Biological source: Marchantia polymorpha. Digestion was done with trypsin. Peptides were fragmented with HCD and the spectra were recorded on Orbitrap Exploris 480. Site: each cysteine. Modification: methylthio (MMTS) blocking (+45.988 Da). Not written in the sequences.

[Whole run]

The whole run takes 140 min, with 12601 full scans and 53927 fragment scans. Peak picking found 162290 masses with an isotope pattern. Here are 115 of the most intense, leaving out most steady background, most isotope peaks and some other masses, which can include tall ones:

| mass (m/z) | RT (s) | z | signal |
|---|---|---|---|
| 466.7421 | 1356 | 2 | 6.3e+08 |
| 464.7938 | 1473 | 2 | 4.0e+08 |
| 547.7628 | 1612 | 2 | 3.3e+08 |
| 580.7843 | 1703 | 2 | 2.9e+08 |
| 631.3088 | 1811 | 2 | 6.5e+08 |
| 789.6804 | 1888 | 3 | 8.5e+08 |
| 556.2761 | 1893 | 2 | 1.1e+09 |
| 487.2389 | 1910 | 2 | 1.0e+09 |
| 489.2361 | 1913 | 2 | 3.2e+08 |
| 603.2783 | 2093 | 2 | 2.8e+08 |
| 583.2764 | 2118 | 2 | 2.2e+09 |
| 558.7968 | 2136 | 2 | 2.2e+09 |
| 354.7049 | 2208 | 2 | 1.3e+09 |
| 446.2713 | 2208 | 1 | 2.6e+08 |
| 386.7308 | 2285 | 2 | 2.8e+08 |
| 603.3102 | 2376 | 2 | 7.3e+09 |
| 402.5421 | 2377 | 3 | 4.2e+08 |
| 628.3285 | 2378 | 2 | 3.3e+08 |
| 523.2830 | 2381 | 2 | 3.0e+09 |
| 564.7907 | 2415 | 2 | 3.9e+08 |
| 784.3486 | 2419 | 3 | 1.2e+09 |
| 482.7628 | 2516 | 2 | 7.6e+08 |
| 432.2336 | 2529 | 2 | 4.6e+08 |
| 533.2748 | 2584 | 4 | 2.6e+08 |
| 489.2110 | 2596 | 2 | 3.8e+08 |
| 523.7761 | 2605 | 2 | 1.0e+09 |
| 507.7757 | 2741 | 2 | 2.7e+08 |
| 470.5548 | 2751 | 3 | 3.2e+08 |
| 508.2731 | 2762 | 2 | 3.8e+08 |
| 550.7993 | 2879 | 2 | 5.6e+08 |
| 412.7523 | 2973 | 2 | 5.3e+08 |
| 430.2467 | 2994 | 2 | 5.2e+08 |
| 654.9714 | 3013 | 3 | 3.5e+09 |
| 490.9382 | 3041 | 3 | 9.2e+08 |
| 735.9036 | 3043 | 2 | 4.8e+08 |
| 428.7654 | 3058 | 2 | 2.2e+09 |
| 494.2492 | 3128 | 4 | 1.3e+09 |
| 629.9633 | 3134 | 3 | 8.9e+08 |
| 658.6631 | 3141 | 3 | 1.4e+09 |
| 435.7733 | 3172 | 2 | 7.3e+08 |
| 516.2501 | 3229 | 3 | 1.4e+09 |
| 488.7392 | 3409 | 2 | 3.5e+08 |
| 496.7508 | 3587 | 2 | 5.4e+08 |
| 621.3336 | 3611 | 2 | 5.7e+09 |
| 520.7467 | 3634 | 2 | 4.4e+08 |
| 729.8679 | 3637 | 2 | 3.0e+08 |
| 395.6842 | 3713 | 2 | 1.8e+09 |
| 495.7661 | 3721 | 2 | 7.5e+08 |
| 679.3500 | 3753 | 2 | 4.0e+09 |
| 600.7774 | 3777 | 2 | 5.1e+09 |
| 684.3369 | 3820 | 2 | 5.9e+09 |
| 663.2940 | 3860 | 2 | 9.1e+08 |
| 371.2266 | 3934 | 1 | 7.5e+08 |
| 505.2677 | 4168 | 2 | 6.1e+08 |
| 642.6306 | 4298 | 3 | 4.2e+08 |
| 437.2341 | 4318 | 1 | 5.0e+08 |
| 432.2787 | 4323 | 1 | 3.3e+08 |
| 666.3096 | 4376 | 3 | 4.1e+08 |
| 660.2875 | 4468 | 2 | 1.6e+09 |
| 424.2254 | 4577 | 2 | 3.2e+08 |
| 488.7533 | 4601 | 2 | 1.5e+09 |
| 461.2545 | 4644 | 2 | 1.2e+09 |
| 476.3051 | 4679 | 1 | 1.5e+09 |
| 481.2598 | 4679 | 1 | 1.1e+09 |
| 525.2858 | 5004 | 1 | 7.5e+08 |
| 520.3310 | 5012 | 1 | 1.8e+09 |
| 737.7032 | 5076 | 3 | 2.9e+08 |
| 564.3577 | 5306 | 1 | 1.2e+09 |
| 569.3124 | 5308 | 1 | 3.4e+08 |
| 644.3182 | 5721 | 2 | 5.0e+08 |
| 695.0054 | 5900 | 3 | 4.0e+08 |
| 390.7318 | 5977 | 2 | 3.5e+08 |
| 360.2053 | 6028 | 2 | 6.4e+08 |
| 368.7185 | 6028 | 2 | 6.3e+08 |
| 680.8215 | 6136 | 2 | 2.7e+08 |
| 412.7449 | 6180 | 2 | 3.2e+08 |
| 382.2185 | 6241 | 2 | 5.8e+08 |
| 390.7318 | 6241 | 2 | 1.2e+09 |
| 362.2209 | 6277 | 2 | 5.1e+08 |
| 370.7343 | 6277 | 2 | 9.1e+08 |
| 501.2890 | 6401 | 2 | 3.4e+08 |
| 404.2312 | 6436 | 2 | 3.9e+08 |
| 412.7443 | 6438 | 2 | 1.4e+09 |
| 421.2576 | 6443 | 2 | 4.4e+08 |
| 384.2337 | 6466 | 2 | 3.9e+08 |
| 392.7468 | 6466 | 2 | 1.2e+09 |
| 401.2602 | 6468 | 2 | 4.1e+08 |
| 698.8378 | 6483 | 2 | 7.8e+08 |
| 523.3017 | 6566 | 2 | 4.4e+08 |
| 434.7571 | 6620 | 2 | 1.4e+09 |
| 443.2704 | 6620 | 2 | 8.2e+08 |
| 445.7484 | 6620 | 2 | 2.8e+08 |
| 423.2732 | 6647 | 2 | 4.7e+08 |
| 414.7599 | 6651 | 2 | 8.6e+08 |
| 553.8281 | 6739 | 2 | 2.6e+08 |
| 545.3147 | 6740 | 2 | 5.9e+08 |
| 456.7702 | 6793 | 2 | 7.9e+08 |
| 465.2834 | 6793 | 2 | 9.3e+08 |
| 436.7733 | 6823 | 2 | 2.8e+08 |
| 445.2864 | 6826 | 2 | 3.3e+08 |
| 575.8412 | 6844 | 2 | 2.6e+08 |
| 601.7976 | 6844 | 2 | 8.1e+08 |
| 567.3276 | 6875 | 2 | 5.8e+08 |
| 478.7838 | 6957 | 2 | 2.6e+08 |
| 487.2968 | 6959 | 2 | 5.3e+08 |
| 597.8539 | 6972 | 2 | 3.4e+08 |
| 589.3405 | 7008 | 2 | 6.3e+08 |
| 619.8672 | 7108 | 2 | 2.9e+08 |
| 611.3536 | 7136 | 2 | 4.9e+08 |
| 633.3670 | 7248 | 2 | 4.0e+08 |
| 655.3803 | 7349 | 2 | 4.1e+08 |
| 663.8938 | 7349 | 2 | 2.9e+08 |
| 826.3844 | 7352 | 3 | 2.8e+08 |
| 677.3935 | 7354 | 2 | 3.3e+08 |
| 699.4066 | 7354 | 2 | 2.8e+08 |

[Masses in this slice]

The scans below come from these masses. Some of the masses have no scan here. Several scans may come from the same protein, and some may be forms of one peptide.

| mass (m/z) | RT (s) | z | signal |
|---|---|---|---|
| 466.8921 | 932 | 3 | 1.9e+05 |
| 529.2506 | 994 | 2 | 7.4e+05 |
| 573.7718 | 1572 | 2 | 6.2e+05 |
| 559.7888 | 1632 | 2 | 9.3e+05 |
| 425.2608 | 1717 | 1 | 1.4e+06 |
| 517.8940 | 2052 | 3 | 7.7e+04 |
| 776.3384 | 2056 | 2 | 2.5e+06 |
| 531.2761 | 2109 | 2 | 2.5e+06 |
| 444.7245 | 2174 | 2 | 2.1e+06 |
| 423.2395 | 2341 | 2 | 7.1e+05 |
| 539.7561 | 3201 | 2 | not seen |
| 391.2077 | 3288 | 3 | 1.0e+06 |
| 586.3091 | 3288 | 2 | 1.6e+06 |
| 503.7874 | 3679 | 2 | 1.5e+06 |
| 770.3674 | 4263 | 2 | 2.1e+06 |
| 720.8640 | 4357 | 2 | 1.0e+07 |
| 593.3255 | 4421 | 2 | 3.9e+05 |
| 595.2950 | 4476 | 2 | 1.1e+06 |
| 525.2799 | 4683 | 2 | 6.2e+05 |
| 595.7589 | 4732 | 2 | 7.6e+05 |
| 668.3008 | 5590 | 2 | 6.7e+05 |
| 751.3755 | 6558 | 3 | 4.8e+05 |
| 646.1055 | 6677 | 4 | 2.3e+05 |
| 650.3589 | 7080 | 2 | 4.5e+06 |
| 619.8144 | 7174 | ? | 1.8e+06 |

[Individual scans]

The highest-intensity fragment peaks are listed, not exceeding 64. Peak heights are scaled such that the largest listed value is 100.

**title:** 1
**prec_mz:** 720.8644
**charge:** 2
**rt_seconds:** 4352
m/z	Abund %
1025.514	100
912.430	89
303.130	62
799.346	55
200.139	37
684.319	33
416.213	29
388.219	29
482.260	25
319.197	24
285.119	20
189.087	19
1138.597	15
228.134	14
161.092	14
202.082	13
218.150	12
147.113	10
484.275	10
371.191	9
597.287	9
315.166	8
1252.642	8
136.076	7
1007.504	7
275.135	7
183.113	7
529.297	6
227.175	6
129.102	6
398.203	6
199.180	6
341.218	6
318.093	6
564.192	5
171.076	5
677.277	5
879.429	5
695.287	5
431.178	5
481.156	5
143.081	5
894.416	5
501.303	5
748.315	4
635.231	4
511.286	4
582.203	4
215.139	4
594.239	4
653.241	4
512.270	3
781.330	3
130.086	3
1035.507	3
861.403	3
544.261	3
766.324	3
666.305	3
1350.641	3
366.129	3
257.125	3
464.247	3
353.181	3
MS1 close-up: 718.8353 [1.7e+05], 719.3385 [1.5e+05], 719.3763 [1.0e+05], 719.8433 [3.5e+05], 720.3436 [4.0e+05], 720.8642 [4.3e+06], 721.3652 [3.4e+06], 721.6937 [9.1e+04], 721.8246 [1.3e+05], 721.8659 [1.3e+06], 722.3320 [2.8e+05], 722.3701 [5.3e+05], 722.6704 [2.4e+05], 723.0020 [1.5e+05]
Ion assignments: y(1)-H2O = 129.102; y(1)-NH3 = 130.086; imm(Y) = 136.076; y(1) = 147.113; a(2) = 161.092; b(2)-H2O = 171.076; b(2) = 189.087; int. IL-CO = 199.180; y(2)-H2O = 200.139; int. SN = 202.082; y(2) = 218.150; int. IL = 227.175; int. NI = 228.134; a(3) = 275.135; b(3)-H2O = 285.119; b(3) = 303.130; int. SNI = 315.166; int. DSD = 318.093; y(3) = 319.197; int. NIL = 341.218; int. SDY = 366.129; a(4) = 388.219; b(4)-H2O = 398.203; b(4) = 416.213; int. LDSD = 431.178; y(4)-H2O = 464.247; int. DSDY = 481.156; y(4) = 482.260; a(5) = 501.303; b(5)-H2O = 511.286; b(5)-NH3 = 512.270; b(5) = 529.297; y(5) = 597.287; y(6)-H2O = 666.305; y(6) = 684.319; y(7)-H2O = 781.330; y(7) = 799.346; y(8)-H2O = 894.416; y(8) = 912.430; y(9)-H2O = 1007.504; y(9) = 1025.514; y(10) = 1138.597; y(11) = 1252.642
Sequence: TSNILLDSDYTAK
Assignment confidence: 0.99
Other candidates: nothing close
Protein: non-specific serine/threonine protein kinase (AXG93_1962s1450, A0A176WDH3)

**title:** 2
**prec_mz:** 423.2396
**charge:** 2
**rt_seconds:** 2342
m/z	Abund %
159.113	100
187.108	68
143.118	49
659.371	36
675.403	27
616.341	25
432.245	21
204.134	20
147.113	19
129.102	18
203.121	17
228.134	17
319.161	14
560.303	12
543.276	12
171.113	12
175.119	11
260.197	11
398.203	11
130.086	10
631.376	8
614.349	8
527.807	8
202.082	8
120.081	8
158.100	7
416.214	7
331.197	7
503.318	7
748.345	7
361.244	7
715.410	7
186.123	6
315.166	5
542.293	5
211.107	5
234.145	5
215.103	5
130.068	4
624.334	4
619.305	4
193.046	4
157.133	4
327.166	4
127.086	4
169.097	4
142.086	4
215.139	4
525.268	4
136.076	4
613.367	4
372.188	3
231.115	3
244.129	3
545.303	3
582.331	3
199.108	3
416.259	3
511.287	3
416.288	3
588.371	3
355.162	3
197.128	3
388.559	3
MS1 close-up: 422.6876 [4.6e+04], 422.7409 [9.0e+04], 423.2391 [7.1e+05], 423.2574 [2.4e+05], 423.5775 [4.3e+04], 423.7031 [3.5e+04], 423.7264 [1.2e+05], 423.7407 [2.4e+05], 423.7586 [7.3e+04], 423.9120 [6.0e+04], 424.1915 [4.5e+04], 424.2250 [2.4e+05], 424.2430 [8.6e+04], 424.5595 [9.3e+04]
Ion assignments: y(1)-H2O = 129.102; y(1)-NH3 = 130.086; y(1) = 147.113; a(2) = 159.113; b(2)-H2O = 169.097; y(2)-H2O = 186.123; b(2) = 187.108; y(2) = 204.134; int. VQ = 228.134; y(3) = 319.161; y(4) = 432.245; y(5)-H2O = 542.293; y(5)-NH3 = 543.276; y(5) = 560.303; b(6)-H2O = 624.334; y(6) = 659.371
Sequence: SVVQLDGK
Assignment confidence: 0.99
Other candidates: nothing close
Protein: ACB domain-containing protein (AXG93_4101s1150, A0A176VB61)

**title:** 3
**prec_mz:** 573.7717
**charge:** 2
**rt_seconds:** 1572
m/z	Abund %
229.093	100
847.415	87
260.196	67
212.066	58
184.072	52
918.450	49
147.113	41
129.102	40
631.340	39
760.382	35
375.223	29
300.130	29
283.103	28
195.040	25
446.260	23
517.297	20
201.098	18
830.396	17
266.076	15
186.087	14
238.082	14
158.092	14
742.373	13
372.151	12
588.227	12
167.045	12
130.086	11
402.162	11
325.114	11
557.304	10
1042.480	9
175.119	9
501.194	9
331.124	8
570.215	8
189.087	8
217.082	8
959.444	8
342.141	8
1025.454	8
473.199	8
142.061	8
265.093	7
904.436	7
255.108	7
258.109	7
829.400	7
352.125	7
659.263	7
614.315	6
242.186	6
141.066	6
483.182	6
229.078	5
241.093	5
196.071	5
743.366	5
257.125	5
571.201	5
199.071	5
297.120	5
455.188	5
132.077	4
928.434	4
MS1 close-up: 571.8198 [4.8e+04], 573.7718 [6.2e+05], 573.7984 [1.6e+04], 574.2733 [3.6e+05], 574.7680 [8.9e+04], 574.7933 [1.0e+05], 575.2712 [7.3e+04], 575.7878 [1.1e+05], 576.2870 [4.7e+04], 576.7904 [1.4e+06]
Ion assignments: y(1)-H2O = 129.102; y(1)-NH3 = 130.086; y(1) = 147.113; int. NA-CO = 158.092; int. NA = 186.087; int. SE-CO = 189.087; int. SE-H2O = 199.071; a(2) = 201.098; b(2)-NH3 = 212.066; int. SE = 217.082; b(2) = 229.093; y(2)-H2O = 242.186; int. NAA = 257.125; int. AAD = 258.109; y(2) = 260.196; b(3)-NH3 = 283.103; b(3) = 300.130; int. SEN = 331.124; int. NAAD = 372.151; y(3) = 375.223; int. NASE = 402.162; y(4) = 446.260; y(5) = 517.297; y(6)-NH3 = 614.315; y(6) = 631.340; y(7)-H2O = 742.373; y(7) = 760.382; y(8)-H2O = 829.400; y(8) = 847.415; y(9) = 918.450
Sequence: NNASENAADLK
Assignment confidence: 0.99
Other candidates: nothing close
Protein: F-ATPase gamma subunit (Mp_5g19870, A0AAF6BK76)

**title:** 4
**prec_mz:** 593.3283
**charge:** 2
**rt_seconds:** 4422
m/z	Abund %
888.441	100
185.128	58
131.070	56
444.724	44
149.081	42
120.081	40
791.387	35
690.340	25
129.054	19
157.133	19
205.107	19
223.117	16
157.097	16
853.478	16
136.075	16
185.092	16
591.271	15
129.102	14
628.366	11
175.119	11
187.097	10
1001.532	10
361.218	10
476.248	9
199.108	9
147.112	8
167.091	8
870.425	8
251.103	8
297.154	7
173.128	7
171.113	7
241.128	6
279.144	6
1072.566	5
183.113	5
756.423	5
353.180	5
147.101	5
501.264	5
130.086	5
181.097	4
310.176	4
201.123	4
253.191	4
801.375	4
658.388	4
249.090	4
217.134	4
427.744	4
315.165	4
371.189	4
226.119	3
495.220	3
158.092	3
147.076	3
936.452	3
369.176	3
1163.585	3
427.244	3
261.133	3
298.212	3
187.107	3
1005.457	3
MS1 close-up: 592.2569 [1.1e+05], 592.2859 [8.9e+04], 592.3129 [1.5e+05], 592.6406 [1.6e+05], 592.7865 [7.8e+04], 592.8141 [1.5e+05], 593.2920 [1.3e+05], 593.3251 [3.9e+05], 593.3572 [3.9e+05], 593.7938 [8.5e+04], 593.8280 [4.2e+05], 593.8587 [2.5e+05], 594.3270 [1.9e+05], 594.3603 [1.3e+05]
Ion assignments: a(2) = 157.133; y(1)-NH3 = 158.092; int. PT-CO = 171.113; int. TV-CO = 173.128; y(1) = 175.119; int. PT-H2O = 181.097; int. TV-H2O = 183.113; b(2) = 185.128; int. SV = 187.107; int. PT = 199.108; int. TV = 201.123; b(3) = 298.212; y(3) = 361.218; y(8)²⁺ = 444.724; y(4) = 476.248; y(9)²⁺ = 501.264; y(5) = 591.271; y(6) = 690.340; y(7) = 791.387; y(8)-H2O = 870.425; y(8) = 888.441; y(9) = 1001.532; y(10) = 1072.566
Sequence: IALPTVDDSVR
Assignment confidence: 0.99
Other candidates: nothing close
Protein: non-specific serine/threonine protein kinase (AXG93_1962s1450, A0A176WDH3)

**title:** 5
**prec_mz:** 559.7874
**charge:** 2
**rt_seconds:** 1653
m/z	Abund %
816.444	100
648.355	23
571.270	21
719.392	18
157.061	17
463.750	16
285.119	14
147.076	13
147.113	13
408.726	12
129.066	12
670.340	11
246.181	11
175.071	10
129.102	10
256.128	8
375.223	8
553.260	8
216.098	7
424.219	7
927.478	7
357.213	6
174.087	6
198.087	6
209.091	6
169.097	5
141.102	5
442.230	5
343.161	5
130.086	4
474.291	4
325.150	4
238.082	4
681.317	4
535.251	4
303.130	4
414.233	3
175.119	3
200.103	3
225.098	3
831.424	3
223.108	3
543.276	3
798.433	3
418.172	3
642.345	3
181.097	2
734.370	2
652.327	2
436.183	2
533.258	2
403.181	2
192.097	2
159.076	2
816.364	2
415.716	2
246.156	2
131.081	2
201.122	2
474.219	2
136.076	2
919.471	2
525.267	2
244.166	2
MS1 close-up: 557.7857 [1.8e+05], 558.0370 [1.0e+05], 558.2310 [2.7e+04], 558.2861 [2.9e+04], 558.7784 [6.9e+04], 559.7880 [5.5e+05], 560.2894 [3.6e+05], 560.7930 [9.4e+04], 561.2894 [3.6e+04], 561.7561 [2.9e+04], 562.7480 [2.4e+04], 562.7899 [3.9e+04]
Ion assignments: y(1)-H2O = 129.102; y(1)-NH3 = 130.086; int. AS-CO = 131.081; int. PA-CO = 141.102; a(2) = 147.076; y(1) = 147.113; b(2)-H2O = 157.061; int. AS = 159.076; int. PA = 169.097; b(2) = 175.071; int. SQ-H2O = 198.087; int. SQ = 216.098; y(2) = 246.181; int. PAS = 256.128; b(3)-H2O = 285.119; b(3) = 303.130; int. PASS = 343.161; y(3)-H2O = 357.213; y(3) = 375.223; int. SSVE = 403.181; y(8)²⁺ = 408.726; int. PASSV = 442.230; y(9)-H2O²⁺ = 463.750; y(4) = 474.291; int. PASSVE = 571.270; y(6) = 648.355; y(7) = 719.392; y(8)-H2O = 798.433; y(8) = 816.444; y(9)-NH3 = 927.478
Sequence: SSQPASSVEVK
Assignment confidence: 0.99
Other candidates: nothing close
Protein: ACB domain-containing protein (AXG93_4101s1150, A0A176VB61)

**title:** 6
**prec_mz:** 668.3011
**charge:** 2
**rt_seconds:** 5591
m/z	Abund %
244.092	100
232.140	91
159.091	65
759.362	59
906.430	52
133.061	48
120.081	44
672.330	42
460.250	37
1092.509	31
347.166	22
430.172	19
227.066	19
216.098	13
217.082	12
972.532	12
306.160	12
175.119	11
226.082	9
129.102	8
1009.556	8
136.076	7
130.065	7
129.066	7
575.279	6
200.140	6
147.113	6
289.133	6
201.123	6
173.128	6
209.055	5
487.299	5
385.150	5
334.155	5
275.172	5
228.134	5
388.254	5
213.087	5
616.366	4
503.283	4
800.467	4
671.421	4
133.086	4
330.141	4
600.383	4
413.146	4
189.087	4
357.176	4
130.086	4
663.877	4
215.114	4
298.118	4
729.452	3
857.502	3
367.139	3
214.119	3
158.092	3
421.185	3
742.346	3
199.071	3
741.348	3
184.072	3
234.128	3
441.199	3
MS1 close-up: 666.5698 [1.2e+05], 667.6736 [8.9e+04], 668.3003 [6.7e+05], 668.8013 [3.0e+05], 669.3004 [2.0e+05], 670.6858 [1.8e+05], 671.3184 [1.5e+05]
Ion assignments: imm(F) = 120.081; y(1)-NH3 = 158.092; imm(W) = 159.091; y(1) = 175.119; int. PD = 213.087; y(2)-NH3 = 215.114; a(2) = 216.098; b(2)-H2O = 226.082; b(2)-NH3 = 227.066; y(2) = 232.140; b(2) = 244.092; int. WF-CO = 306.160; y(3)-NH3 = 330.141; int. WF = 334.155; y(3) = 347.166; b(3)-NH3 = 413.146; int. WFS = 421.185; b(3) = 430.172; int. PDIN[Deamidated] = 441.199; y(4) = 460.250; y(5) = 575.279; y(6) = 672.330; y(7)-H2O = 741.348; y(7) = 759.362; y(8) = 906.430; y(9) = 1092.509
Sequence: DQWFSPDIN[Deamidated]GR
Assignment confidence: 0.99
Other candidates: nothing close
Protein: ACB domain-containing protein (AXG93_4101s1150, A0A176VB61)

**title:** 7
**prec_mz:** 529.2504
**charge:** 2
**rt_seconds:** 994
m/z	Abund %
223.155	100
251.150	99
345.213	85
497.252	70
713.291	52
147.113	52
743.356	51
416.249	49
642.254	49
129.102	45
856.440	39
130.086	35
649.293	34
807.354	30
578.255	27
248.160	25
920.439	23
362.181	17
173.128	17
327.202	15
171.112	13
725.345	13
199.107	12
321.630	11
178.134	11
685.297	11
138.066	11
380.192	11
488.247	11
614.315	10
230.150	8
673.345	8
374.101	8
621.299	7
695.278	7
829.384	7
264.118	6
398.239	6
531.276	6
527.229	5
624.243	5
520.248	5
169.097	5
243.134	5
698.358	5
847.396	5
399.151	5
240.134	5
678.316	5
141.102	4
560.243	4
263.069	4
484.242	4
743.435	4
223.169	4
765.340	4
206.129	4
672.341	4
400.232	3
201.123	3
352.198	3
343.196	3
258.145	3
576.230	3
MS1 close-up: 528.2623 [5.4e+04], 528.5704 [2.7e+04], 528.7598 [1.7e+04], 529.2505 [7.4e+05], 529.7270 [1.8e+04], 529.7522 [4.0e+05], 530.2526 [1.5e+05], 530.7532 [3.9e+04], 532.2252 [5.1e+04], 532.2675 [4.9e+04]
Ion assignments: y(1)-H2O = 129.102; y(1)-NH3 = 130.086; int. AP-CO = 141.102; y(1) = 147.113; int. AP = 169.097; int. PT-CO = 171.112; int. PT = 199.107; a(2) = 223.155; y(2)-H2O = 230.150; int. LE = 243.134; y(2) = 248.160; b(2) = 251.150; int. M[Oxidation]D = 263.069; b(4)²⁺ = 264.118; b(5)²⁺ = 321.630; y(3)-H2O = 327.202; y(3) = 345.213; a(3) = 352.198; b(3)-H2O = 362.181; b(3) = 380.192; y(4)-H2O = 398.239; y(4) = 416.249; prec-CH4SO²⁺ = 497.252; prec-H2O²⁺ = 520.248; b(4) = 527.229; y(5) = 531.276; b(5)-CH4SO = 578.255; y(6)-CH4SO = 614.315; b(5)-H2O = 624.243; b(5) = 642.254; b(6)-CH4SO = 649.293; y(6) = 678.316; a(6) = 685.297; b(6)-H2O = 695.278; b(6) = 713.291; y(7)-CH4SO = 743.356; y(7) = 807.354; b(8)-CH4SO = 847.396; y(8)-CH4SO = 856.440; y(8) = 920.439
Sequence: HLEM[Oxidation]DAPTK
Assignment confidence: 0.99
Other candidates: nothing close
Protein: N-acetyltransferase domain-containing protein (AXG93_2079s1170, A0A176VS21)

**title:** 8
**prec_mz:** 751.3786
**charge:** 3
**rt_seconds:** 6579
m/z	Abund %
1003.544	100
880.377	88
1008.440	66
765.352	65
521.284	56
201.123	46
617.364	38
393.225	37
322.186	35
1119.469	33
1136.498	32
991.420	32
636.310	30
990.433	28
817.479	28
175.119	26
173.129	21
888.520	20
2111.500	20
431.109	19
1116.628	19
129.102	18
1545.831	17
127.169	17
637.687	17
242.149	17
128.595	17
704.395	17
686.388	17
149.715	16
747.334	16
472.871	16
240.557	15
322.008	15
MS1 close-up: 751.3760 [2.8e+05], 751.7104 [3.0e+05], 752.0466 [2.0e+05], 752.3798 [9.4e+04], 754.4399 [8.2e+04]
Ion assignments: no assignments
Sequence: none found

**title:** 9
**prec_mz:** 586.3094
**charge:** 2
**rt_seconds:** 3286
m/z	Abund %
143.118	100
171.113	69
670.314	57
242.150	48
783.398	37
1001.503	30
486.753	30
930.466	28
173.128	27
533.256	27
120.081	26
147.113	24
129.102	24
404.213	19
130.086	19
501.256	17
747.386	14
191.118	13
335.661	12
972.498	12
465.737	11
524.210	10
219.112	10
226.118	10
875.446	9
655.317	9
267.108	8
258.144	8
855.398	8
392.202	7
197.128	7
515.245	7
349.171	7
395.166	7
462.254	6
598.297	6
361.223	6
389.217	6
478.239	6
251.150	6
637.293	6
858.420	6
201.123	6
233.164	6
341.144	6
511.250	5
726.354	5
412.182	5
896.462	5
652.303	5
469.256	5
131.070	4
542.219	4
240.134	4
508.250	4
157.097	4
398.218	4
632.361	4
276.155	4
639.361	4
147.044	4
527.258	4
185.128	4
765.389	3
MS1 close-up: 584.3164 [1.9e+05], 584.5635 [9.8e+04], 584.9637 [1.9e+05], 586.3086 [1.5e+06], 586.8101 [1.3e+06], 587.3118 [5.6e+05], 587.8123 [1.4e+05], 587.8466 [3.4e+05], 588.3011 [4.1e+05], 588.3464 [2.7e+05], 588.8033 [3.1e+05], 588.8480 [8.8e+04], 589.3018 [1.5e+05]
Ion assignments: imm(F) = 120.081; y(1)-H2O = 129.102; y(1)-NH3 = 130.086; a(2) = 143.118; y(1) = 147.113; b(2) = 171.113; int. LA = 185.128; int. AF-CO = 191.118; int. AF = 219.112; b(3) = 242.150; int. LH = 251.150; y(2)-H2O = 258.144; int. HE = 267.108; y(2) = 276.155; y(6)²⁺ = 335.661; a(4) = 361.223; b(4) = 389.217; y(7)²⁺ = 392.202; int. HEGA = 395.166; int. FLH = 398.218; y(4) = 404.213; y(8)²⁺ = 465.737; int. AFLH = 469.256; y(9)²⁺ = 501.256; y(5)-H2O = 515.245; int. FLHE = 527.258; y(5) = 533.256; b(6) = 639.361; y(6)-H2O = 652.303; y(6) = 670.314; y(7)-H2O = 765.389; y(7) = 783.398; b(9) = 896.462; y(8) = 930.466; y(9) = 1001.503
Sequence: GLAFLHEGAEK
Assignment confidence: 0.99
Other candidates: nothing close
Protein: non-specific serine/threonine protein kinase (AXG93_1962s1450, A0A176WDH3)

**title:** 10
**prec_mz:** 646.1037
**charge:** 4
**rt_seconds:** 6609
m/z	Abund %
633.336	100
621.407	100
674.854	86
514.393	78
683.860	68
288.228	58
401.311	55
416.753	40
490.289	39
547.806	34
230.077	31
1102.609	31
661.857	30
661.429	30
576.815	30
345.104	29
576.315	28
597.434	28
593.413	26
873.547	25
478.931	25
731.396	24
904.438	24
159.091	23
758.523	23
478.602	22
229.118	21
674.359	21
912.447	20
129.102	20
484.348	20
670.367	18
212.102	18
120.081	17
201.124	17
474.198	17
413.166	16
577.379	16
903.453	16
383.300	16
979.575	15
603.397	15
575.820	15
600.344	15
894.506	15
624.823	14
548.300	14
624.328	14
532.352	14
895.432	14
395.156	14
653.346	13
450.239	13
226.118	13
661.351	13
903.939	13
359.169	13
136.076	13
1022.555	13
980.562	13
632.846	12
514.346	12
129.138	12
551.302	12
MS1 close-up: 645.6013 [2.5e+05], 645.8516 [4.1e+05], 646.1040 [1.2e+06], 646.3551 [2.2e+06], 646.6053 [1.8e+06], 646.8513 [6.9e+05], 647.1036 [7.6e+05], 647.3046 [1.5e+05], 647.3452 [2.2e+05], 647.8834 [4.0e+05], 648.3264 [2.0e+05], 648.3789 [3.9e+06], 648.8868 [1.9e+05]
Ion assignments: no assignments
Sequence: no confident match

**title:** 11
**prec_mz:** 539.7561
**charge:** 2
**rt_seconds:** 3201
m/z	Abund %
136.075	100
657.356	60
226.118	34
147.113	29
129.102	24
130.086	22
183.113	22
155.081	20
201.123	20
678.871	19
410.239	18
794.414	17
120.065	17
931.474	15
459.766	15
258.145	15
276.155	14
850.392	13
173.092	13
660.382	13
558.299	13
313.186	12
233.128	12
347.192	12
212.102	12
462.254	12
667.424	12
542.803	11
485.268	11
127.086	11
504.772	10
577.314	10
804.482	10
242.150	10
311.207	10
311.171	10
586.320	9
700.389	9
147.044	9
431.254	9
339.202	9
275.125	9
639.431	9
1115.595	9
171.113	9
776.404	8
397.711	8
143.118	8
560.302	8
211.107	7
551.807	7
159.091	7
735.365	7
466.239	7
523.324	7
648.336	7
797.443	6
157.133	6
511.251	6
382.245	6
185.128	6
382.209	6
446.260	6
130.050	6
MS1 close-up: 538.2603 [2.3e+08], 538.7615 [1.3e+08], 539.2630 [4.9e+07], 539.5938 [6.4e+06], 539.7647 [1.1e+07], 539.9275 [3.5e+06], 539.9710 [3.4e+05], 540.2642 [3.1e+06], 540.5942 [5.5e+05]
Ion assignments: y(1)-H2O = 129.102; y(1)-NH3 = 130.086; y(1) = 147.113; imm(W) = 159.091; a(2) = 201.123; b(2)-H2O = 211.107; y(2)-H2O = 258.145; y(2) = 276.155; y(4) = 462.254; y(5) = 648.336; y(6) = 735.365; y(7) = 850.392
Sequence: EVDSWSVEK
Assignment confidence: 0.98
Other candidates: nothing close
Protein: ACB domain-containing protein (AXG93_4101s1150, A0A176VB61)

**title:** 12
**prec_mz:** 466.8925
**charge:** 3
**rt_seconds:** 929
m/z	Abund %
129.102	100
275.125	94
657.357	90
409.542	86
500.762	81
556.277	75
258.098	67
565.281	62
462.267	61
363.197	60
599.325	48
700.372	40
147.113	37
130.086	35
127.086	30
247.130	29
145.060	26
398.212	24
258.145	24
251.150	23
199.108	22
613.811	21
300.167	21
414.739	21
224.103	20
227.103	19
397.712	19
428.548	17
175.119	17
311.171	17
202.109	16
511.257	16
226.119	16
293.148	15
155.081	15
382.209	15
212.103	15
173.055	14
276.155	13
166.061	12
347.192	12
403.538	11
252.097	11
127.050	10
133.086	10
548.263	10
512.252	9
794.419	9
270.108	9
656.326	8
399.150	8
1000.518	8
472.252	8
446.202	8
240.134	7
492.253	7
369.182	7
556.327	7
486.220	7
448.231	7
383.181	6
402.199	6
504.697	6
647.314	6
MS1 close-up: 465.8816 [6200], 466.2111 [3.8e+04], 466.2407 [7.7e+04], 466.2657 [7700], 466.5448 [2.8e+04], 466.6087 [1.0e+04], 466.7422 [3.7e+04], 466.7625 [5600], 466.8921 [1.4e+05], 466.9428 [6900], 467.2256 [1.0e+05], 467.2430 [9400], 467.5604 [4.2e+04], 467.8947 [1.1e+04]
Ion assignments: a(2) = 145.060; b(2) = 173.055; y(1) = 175.119; b(3)-H2O = 252.097; b(3) = 270.108; y(5)²⁺ = 300.167; y(3) = 363.197; b(4) = 399.150; int. GDKT = 402.199; y(11)³⁺ = 409.542; y(7)²⁺ = 414.739; y(12)³⁺ = 428.548; y(4) = 462.267; y(8)²⁺ = 472.252; y(9)-NH3²⁺ = 492.253; y(9)²⁺ = 500.762; y(10)-H2O²⁺ = 556.277; y(10)²⁺ = 565.281; y(5) = 599.325; y(11)²⁺ = 613.811; y(6) = 700.372; y(9) = 1000.518
Sequence: DGPEGDKTHVSTR
Assignment confidence: 0.99
Other candidates: nothing close
Protein: non-specific serine/threonine protein kinase (AXG93_1962s1450, A0A176WDH3)

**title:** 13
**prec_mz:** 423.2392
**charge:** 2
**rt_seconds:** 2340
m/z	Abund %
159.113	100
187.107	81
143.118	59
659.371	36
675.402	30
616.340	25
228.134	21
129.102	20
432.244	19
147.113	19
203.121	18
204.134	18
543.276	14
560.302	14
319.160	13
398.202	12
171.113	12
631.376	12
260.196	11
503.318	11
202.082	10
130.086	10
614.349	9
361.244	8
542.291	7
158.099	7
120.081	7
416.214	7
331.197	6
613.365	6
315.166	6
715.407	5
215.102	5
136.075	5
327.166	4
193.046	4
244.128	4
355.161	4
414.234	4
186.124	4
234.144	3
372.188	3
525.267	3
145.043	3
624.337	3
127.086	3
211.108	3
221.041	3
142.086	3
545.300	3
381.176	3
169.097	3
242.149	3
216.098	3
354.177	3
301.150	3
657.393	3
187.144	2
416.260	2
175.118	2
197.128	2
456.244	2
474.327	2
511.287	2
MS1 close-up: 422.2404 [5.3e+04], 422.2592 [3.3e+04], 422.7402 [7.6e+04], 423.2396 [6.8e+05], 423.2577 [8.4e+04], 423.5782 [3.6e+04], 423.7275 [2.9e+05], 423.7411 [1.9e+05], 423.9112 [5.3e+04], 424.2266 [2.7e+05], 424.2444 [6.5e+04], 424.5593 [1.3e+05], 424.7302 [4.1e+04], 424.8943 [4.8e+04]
Same precursor as scan 2 and at about the same time. Recurring here: scan 2's b(2), y(1), y(2), y(3), y(4), y(5) and y(6).
Ion assignments: y(1)-H2O = 129.102; y(1)-NH3 = 130.086; y(1) = 147.113; a(2) = 159.113; b(2)-H2O = 169.097; y(2)-H2O = 186.124; b(2) = 187.107; y(2) = 204.134; int. VQ = 228.134; int. QL = 242.149; y(3)-H2O = 301.150; y(3) = 319.160; b(4) = 414.234; y(4) = 432.244; int. VQLD = 456.244; y(5)-H2O = 542.291; y(5)-NH3 = 543.276; y(5) = 560.302; b(6)-H2O = 624.337; y(6) = 659.371
Sequence: SVVQLDGK
Assignment confidence: 0.99
Other candidates: nothing close
Protein: ACB domain-containing protein (AXG93_4101s1150, A0A176VB61)

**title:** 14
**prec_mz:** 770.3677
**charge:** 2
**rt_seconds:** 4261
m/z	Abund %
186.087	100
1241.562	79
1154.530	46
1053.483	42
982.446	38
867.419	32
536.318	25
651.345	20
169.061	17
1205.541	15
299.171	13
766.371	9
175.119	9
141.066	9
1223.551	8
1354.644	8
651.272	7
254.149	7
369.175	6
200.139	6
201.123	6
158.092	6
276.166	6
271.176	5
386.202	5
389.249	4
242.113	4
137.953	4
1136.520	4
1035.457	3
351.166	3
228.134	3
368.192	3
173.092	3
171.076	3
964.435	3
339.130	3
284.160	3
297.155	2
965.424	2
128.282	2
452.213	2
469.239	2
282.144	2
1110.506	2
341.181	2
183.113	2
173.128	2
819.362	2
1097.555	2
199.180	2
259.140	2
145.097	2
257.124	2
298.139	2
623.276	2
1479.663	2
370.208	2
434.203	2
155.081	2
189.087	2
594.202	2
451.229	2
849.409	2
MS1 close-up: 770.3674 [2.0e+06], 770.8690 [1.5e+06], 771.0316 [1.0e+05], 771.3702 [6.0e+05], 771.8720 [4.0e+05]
Ion assignments: int. TA-CO = 145.097; int. TA-H2O = 155.081; a(2) = 158.092; b(2)-NH3 = 169.061; int. ST-H2O = 171.076; int. TA = 173.092; int. IS-CO = 173.128; y(1) = 175.119; int. IS-H2O = 183.113; b(2) = 186.087; int. ST = 189.087; int. NI-CO = 200.139; int. IS = 201.123; int. NI = 228.134; y(2)-NH3 = 259.140; a(3) = 271.176; y(2) = 276.166; b(3)-NH3 = 282.144; b(3) = 299.171; b(4)-H2O = 368.192; b(4)-NH3 = 369.175; b(4) = 386.202; y(3) = 389.249; b(5)-H2O = 469.239; y(4) = 536.318; y(5) = 651.345; y(6) = 766.371; y(7)-H2O = 849.409; y(7) = 867.419; y(8)-H2O = 964.435; y(8)-NH3 = 965.424; y(8) = 982.446; y(9) = 1053.483; y(10)-H2O = 1136.520; y(10) = 1154.530; y(11)-H2O = 1223.551; y(11) = 1241.562; y(12) = 1354.644
Sequence: ANISTADTDDFITR
Assignment confidence: 0.99
Other candidates: nothing close
Protein: Ribosome biogenesis protein NOP53 (AXG93_773s1420, A0A176WBZ1)

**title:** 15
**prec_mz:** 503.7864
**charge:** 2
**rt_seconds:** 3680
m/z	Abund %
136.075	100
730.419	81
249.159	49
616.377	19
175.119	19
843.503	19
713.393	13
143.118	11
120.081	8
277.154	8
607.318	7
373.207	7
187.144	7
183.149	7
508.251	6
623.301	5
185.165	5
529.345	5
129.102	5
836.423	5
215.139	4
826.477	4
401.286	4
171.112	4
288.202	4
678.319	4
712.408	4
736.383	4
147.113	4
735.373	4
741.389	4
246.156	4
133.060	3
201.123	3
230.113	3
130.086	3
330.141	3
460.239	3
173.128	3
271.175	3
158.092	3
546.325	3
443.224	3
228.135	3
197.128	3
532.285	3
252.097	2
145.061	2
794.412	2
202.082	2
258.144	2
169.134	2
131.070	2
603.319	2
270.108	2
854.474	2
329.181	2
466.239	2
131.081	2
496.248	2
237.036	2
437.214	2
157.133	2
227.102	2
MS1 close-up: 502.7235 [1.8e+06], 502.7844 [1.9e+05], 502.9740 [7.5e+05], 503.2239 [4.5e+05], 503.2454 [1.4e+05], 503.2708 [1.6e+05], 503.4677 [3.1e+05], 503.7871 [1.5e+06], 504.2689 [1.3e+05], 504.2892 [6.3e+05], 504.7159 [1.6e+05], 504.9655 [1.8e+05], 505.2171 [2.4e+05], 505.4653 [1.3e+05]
Ion assignments: imm(Y) = 136.075; y(1)-NH3 = 158.092; y(1) = 175.119; int. NS = 202.082; int. LN = 228.135; a(2) = 249.159; y(2)-NH3 = 271.175; b(2) = 277.154; y(2) = 288.202; int. SQL = 329.181; int. NSQ = 330.141; y(3) = 401.286; int. LNSQ = 443.224; y(4) = 529.345; y(5) = 616.377; y(6)-H2O = 712.408; y(6)-NH3 = 713.393; y(6) = 730.419; y(7)-NH3 = 826.477; y(7) = 843.503
Sequence: YLNSQLLR
Assignment confidence: 0.99
Other candidates: nothing close
Protein: F-ATPase gamma subunit (Mp_5g19870, A0AAF6BK76)

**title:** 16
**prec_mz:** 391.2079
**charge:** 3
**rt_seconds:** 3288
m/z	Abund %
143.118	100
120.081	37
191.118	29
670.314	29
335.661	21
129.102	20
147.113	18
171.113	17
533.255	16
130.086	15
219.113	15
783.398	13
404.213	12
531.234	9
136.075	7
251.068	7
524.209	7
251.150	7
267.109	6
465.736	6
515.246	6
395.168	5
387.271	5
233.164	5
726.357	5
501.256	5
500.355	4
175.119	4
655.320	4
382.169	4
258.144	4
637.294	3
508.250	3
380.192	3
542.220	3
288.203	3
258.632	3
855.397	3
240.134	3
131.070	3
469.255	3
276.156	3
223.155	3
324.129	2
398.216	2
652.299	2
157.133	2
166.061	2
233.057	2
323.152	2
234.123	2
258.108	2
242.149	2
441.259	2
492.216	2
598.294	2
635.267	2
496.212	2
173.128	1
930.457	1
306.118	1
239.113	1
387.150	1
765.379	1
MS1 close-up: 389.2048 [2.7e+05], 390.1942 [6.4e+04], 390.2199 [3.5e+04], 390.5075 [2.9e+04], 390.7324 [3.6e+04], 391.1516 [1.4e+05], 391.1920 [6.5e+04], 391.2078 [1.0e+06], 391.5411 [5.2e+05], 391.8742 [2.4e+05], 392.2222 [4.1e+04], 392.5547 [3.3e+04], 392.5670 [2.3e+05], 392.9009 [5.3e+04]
Same neutral mass as scan 9, at another charge and at about the same time. The peaks in common include that scan's y(2), y(4), y(5), y(6), y(6)²⁺, y(7), y(8)²⁺ and y(9)²⁺.
Ion assignments: imm(F) = 120.081; y(1)-H2O = 129.102; y(1)-NH3 = 130.086; a(2) = 143.118; y(1) = 147.113; b(2) = 171.113; int. AF-CO = 191.118; int. AF = 219.113; int. LH-CO = 223.155; int. HE-CO = 239.113; b(3) = 242.149; int. LH = 251.150; int. EGA = 258.108; y(2)-H2O = 258.144; int. HE = 267.109; y(2) = 276.156; int. HEG-H2O = 306.118; int. HEG = 324.129; y(6)²⁺ = 335.661; int. LHE = 380.192; int. EGAE = 387.150; int. HEGA = 395.168; int. FLH = 398.216; y(4) = 404.213; y(8)²⁺ = 465.736; int. AFLH = 469.255; y(9)²⁺ = 501.256; y(5)-H2O = 515.246; y(5) = 533.255; y(6)-H2O = 652.299; y(6) = 670.314; y(7) = 783.398
Sequence: GLAFLHEGAEK
Assignment confidence: 0.99
Other candidates: nothing close
Protein: non-specific serine/threonine protein kinase (AXG93_1962s1450, A0A176WDH3)

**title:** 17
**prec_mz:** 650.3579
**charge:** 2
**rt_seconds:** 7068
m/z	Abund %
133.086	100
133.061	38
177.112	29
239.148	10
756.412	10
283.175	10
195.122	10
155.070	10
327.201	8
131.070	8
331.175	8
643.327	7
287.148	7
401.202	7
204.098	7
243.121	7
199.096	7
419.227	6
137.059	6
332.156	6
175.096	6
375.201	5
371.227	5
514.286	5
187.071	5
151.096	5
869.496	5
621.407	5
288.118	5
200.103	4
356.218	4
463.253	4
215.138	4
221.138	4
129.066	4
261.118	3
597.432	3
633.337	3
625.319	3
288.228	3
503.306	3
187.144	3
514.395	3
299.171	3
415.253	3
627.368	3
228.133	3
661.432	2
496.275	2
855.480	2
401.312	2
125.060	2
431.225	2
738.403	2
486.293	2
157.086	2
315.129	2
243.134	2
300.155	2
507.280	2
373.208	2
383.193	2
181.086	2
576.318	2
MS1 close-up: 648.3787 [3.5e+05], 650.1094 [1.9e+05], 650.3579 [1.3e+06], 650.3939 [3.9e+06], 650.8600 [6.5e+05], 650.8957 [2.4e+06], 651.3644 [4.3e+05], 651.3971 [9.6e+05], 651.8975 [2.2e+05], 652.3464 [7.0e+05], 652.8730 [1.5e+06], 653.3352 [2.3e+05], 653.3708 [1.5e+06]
Ion assignments: y(1) = 133.061; y(2)-NH3 = 187.071; a(2) = 187.144; int. AGA = 200.103; y(2) = 204.098; b(2) = 215.138; int. VAG = 228.133; y(3) = 261.118; int. TGE = 288.118; int. VAGA = 299.171; int. GEI = 300.155; y(4)-NH3 = 315.129; y(4) = 332.156; int. EIL = 356.218; a(4) = 373.208; b(4)-H2O = 383.193; b(4) = 401.202; y(5) = 431.225; a(5) = 486.293; b(5)-H2O = 496.275; b(5) = 514.286; b(6) = 627.368; b(7)-H2O = 738.403; b(7) = 756.412; b(8) = 869.496
Sequence: ITGEILEIVAGAN
Assignment confidence: 0.99
Other candidates: nothing close
Protein: F-ATPase gamma subunit (Mp_5g19870, A0AAF6BK76)

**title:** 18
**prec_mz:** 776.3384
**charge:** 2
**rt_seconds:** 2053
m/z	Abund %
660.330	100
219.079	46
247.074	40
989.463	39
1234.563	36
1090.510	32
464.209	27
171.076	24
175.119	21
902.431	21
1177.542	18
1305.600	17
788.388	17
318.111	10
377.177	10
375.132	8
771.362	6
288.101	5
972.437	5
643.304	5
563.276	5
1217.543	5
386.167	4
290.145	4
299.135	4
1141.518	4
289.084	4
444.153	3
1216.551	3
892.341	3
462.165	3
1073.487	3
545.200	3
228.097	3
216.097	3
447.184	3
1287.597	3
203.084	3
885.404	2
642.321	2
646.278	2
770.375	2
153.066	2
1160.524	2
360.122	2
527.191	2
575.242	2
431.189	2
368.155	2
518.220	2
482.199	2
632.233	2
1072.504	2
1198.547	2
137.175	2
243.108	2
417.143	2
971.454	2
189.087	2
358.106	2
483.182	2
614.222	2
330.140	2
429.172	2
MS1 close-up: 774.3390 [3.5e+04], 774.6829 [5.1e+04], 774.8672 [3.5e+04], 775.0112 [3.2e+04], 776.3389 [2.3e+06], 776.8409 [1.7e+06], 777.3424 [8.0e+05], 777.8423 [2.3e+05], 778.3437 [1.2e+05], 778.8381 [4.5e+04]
Ion assignments: int. ST-H2O = 171.076; y(1) = 175.119; int. ST = 189.087; int. MA = 203.084; int. AGS = 216.097; a(2) = 219.079; int. NQ = 243.108; b(2) = 247.074; y(2) = 290.145; b(3) = 318.111; int. SNQ = 330.140; b(4) = 375.132; y(3) = 377.177; int. TSNQ = 431.189; b(5)-H2O = 444.153; y(4)-NH3 = 447.184; b(5) = 462.165; y(4) = 464.209; b(6)-H2O = 545.200; y(5) = 563.276; b(7)-H2O = 632.233; y(6)-H2O = 642.321; y(6)-NH3 = 643.304; y(6) = 660.330; y(7)-H2O = 770.375; y(7)-NH3 = 771.362; y(7) = 788.388; y(8)-NH3 = 885.404; b(9) = 892.341; y(8) = 902.431; y(9)-H2O = 971.454; y(9)-NH3 = 972.437; y(9) = 989.463; y(10)-H2O = 1072.504; y(10)-NH3 = 1073.487; y(10) = 1090.510; y(11)-NH3 = 1160.524; y(11) = 1177.542; y(12)-H2O = 1216.551; y(12)-NH3 = 1217.543; y(12) = 1234.563; y(13)-H2O = 1287.597; y(13) = 1305.600
Sequence: DMAGSTSNQPVSSDR
Assignment confidence: 0.99
Other candidates: nothing close
Protein: non-specific serine/threonine protein kinase (AXG93_1962s1450, A0A176WDH3)

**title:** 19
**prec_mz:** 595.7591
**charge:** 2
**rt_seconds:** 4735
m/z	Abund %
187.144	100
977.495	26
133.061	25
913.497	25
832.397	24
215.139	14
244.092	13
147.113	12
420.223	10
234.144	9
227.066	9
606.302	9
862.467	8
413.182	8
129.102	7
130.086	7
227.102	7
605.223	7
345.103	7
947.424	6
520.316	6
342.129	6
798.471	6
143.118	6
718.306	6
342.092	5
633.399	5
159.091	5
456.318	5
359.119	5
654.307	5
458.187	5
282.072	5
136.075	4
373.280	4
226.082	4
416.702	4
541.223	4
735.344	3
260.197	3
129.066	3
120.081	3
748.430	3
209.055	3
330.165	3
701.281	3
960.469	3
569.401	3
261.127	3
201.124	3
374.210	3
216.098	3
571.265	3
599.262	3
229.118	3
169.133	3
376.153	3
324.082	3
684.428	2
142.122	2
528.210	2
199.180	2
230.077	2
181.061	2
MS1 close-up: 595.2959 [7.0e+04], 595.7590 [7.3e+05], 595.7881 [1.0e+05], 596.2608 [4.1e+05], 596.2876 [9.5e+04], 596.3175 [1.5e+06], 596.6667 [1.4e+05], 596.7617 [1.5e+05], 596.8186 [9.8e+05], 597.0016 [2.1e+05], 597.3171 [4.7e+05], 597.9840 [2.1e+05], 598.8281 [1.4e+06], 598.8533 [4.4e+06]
Ion assignments: y(1)-H2O = 129.102; y(1)-NH3 = 130.086; y(1) = 147.113; imm(W) = 159.091; a(2) = 216.098; b(2)-H2O = 226.082; b(2)-NH3 = 227.066; y(2) = 234.144; b(2) = 244.092; b(3)-NH3 = 342.092; int. DPE = 342.129; b(3) = 359.119; int. PEW = 413.182; y(6)²⁺ = 416.702; y(3) = 420.223; int. DPEW = 528.210; int. PEWW = 599.262; y(4) = 606.302; y(5) = 735.344; y(6) = 832.397; y(7) = 947.424
Sequence: DQDPEWWSK
Assignment confidence: 0.99
Other candidates: nothing close
Protein: ACB domain-containing protein (AXG93_4101s1150, A0A176VB61)

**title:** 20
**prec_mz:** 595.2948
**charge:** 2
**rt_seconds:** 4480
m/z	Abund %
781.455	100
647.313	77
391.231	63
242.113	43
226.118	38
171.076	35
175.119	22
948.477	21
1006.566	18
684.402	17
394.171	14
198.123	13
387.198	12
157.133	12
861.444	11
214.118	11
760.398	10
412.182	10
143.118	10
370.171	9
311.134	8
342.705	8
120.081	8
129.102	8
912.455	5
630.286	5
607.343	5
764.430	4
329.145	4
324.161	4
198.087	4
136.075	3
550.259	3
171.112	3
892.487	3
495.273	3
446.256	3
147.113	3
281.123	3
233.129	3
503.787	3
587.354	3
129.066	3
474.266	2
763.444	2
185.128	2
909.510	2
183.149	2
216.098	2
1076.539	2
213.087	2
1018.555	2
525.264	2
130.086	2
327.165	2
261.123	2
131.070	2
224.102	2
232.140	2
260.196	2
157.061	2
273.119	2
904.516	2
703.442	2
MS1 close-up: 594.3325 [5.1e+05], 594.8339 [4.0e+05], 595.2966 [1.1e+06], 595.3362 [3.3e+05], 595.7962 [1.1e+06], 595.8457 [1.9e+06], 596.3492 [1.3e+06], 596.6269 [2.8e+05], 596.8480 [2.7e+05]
Ion assignments: int. GA = 129.066; imm(Y) = 136.075; b(2) = 171.076; y(1) = 175.119; int. GAS-H2O = 198.087; int. PD = 213.087; a(3) = 214.118; int. GAS = 216.098; b(3)-H2O = 224.102; int. PY-CO = 233.129; b(3) = 242.113; int. PY = 261.123; y(2)-NH3 = 273.119; b(4)-H2O = 311.134; y(5)²⁺ = 324.161; b(4) = 329.145; y(3)-NH3 = 370.171; y(3) = 387.198; b(5)-H2O = 412.182; b(6)-H2O = 525.264; y(4) = 550.259; y(5)-NH3 = 630.286; y(5) = 647.313; y(6) = 760.398; y(7) = 861.444; y(8) = 948.477; y(10) = 1076.539
Sequence: [Acetyl]-AGASTLPYPDR
Assignment confidence: 0.99
Other candidates: nothing close
Protein: ACB domain-containing protein (AXG93_4101s1150, A0A176VB61)
Apparently also in the isolation window: AIPQPPIALDR (2+, m/z 595.85): b(2) = 185.128; y(4) = 474.266; y(5) = 587.354; y(6) = 684.402; y(7) = 781.455; y(8) = 909.510; y(9) = 1006.566

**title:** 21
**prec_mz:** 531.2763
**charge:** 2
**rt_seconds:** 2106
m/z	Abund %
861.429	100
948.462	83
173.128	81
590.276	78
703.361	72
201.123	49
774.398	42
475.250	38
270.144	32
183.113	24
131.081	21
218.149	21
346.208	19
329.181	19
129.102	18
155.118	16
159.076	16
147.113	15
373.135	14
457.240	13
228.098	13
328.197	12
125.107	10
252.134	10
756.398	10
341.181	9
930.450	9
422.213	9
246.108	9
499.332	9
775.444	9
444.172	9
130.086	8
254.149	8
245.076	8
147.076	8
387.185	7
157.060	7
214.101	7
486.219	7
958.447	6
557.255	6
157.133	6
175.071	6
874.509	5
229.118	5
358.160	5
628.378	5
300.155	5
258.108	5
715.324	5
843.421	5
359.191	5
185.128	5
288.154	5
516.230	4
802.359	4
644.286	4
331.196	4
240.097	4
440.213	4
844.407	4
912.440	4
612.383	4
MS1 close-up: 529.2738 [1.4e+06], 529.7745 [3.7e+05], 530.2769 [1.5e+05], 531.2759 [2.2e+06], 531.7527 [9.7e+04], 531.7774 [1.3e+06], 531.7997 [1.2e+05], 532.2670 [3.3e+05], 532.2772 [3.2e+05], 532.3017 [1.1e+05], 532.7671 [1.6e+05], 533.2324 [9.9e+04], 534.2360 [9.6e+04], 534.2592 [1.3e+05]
Ion assignments: y(1)-H2O = 129.102; y(1)-NH3 = 130.086; int. SA-CO = 131.081; int. SS-CO = 147.076; y(1) = 147.113; int. SS-H2O = 157.060; int. AL-CO = 157.133; int. SA = 159.076; a(2) = 173.128; int. SS = 175.071; b(2)-H2O = 183.113; int. AL = 185.128; b(2) = 201.123; y(2) = 218.149; int. SSA-H2O = 228.098; int. LD = 229.118; int. EQ-H2O = 240.097; int. DE = 245.076; int. SSA = 246.108; int. EQ = 258.108; b(3)-H2O = 270.144; b(3) = 288.154; int. ALD = 300.155; y(3)-H2O = 328.197; y(3)-NH3 = 329.181; a(4) = 331.196; b(4)-H2O = 341.181; y(3) = 346.208; int. LDE = 358.160; b(4) = 359.191; int. DEQ = 373.135; int. SALD = 387.185; y(8)-H2O²⁺ = 422.213; int. DEQA = 444.172; y(4)-H2O = 457.240; y(4) = 475.250; int. LDEQ = 486.219; y(5) = 590.276; y(6) = 703.361; y(7) = 774.398; y(8)-H2O = 843.421; b(8) = 844.407; y(8) = 861.429; y(9)-H2O = 930.450; y(9) = 948.462
Sequence: LSSALDEQAK
Assignment confidence: 0.99
Other candidates: nothing close
Protein: N-acetyltransferase domain-containing protein (AXG93_2079s1170, A0A176VS21)

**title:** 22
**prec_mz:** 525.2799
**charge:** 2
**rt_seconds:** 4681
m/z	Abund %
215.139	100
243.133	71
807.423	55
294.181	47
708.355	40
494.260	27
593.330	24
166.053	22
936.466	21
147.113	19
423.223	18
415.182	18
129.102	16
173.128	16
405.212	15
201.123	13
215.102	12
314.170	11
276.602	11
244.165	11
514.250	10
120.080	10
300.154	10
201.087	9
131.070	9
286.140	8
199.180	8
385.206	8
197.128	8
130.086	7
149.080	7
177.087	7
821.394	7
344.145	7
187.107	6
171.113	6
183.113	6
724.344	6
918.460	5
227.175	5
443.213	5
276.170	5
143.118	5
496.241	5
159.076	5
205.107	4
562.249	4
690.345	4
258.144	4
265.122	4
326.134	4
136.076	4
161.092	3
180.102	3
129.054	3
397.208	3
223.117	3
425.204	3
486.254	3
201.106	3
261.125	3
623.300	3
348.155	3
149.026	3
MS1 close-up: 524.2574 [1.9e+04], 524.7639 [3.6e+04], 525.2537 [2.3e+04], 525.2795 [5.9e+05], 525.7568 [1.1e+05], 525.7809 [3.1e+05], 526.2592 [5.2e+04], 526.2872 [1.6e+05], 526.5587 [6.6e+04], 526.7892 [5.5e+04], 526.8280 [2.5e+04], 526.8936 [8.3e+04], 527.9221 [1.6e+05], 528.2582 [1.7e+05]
Ion assignments: imm(F) = 120.080; y(1)-H2O = 129.102; y(1)-NH3 = 130.086; int. VA-CO = 143.118; y(1) = 147.113; int. VA = 171.113; int. VD-CO = 187.107; int. AE = 201.087; int. VD = 215.102; a(2) = 215.139; b(2) = 243.133; y(2)-H2O = 276.170; int. DVA = 286.140; y(2) = 294.181; int. VAE = 300.154; int. VDV = 314.170; int. EVD-H2O = 326.134; int. EVD = 344.145; int. AEF = 348.155; int. VDVA = 385.206; y(3)-H2O = 405.212; int. DVAE = 415.182; y(3) = 423.223; int. EVDV = 443.213; y(4) = 494.260; y(5) = 593.330; y(6)-H2O = 690.345; y(6) = 708.355; y(7) = 807.423; y(8)-H2O = 918.460; y(8) = 936.466
Sequence: LEVDVAEFK
Assignment confidence: 0.99
Other candidates: nothing close
Protein: ACB domain-containing protein (AXG93_4101s1150, A0A176VB61)

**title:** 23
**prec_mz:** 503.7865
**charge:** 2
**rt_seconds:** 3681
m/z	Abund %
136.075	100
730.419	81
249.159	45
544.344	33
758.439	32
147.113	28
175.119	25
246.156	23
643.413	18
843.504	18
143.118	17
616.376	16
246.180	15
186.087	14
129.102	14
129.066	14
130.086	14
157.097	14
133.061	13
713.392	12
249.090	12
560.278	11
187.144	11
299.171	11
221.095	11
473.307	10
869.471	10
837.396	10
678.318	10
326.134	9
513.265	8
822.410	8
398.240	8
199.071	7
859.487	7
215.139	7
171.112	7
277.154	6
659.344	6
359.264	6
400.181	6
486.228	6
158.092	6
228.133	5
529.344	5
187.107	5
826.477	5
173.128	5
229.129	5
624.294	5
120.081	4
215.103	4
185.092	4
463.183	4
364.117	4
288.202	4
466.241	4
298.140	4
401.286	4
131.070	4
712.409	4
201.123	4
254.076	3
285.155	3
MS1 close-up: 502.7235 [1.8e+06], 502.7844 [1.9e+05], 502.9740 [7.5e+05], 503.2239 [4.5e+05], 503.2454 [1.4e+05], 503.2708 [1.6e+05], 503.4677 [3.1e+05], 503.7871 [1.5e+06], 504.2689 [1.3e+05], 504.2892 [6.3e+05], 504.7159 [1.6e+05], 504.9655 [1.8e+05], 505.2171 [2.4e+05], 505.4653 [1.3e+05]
The same precursor as scan 15 and at about the same time. Recurring here: scan 15's b(2), y(1), y(2), y(3), y(4), y(5), y(6) and y(7).
Ion assignments: imm(Y) = 136.075; y(1)-NH3 = 158.092; y(1) = 175.119; a(2) = 249.159; b(2) = 277.154; y(2) = 288.202; y(3) = 401.286; y(4) = 529.344; y(5) = 616.376; y(6)-H2O = 712.409; y(6)-NH3 = 713.392; y(6) = 730.419; y(7)-NH3 = 826.477; y(7) = 843.504
Sequence: YLNSQLLR
Assignment confidence: 0.99
Other candidates: nothing close
Protein: F-ATPase gamma subunit (Mp_5g19870, A0AAF6BK76)

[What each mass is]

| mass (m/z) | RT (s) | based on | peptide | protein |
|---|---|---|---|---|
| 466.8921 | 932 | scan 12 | DGPEGDKTHVSTR | non-specific serine/threonine protein kinase (A0A176WDH3) |
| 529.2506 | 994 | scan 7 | HLEM[Oxidation]DAPTK | N-acetyltransferase domain-containing protein (A0A176VS21) |
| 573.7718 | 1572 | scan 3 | NNASENAADLK | F-ATPase gamma subunit (A0AAF6BK76) |
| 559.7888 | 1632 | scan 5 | SSQPASSVEVK | ACB domain-containing protein (A0A176VB61) |
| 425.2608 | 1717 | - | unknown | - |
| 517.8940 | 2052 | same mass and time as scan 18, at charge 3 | DMAGSTSNQPVSSDR | non-specific serine/threonine protein kinase (A0A176WDH3) |
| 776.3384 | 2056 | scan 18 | DMAGSTSNQPVSSDR | non-specific serine/threonine protein kinase (A0A176WDH3) |
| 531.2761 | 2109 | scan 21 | LSSALDEQAK | N-acetyltransferase domain-containing protein (A0A176VS21) |
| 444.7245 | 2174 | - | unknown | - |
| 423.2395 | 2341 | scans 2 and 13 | SVVQLDGK | ACB domain-containing protein (A0A176VB61) |
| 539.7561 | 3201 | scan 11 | EVDSWSVEK | ACB domain-containing protein (A0A176VB61) |
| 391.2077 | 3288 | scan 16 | GLAFLHEGAEK | non-specific serine/threonine protein kinase (A0A176WDH3) |
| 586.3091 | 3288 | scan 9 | GLAFLHEGAEK | non-specific serine/threonine protein kinase (A0A176WDH3) |
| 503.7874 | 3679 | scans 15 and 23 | YLNSQLLR | F-ATPase gamma subunit (A0AAF6BK76) |
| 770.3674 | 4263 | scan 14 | ANISTADTDDFITR | Ribosome biogenesis protein NOP53 (A0A176WBZ1) |
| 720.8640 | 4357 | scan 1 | TSNILLDSDYTAK | non-specific serine/threonine protein kinase (A0A176WDH3) |
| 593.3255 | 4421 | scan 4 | IALPTVDDSVR | non-specific serine/threonine protein kinase (A0A176WDH3) |
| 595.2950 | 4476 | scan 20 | [Acetyl]-AGASTLPYPDR | ACB domain-containing protein (A0A176VB61) |
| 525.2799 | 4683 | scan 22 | LEVDVAEFK | ACB domain-containing protein (A0A176VB61) |
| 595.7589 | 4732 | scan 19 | DQDPEWWSK | ACB domain-containing protein (A0A176VB61) |
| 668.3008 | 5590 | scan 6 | DQWFSPDIN[Deamidated]GR | ACB domain-containing protein (A0A176VB61) |
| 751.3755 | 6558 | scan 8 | unknown | - |
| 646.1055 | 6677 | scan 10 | unknown | - |
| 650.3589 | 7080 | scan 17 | ITGEILEIVAGAN | F-ATPase gamma subunit (A0AAF6BK76) |
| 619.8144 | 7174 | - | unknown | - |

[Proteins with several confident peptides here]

- Scans 1, 4, 9, 12, 16 and 18: 5 peptides of non-specific serine/threonine protein kinase (AXG93_1962s1450, A0A176WDH3). These scans cover residues 62-72, 209-219, 231-243, 252-264 and 383-397 of its 447 residues.
- Scans 2, 5, 6, 11, 13, 19, 20 and 22: 7 peptides of ACB domain-containing protein (AXG93_4101s1150, A0A176VB61). These scans cover residues 58-68, 171-179, 188-198, 262-272, 340-347, 647-655 and 705-713 of its 770 residues.
- Scans 3, 15, 17 and 23: 3 peptides of F-ATPase gamma subunit (Mp_5g19870, A0AAF6BK76). These scans cover residues 319-326, 344-354 and 369-381 of its 384 residues.
- Scans 7 and 21: 2 peptides of N-acetyltransferase domain-containing protein (AXG93_2079s1170, A0A176VS21). These scans cover residues 82-91 and 200-208 of its 709 residues.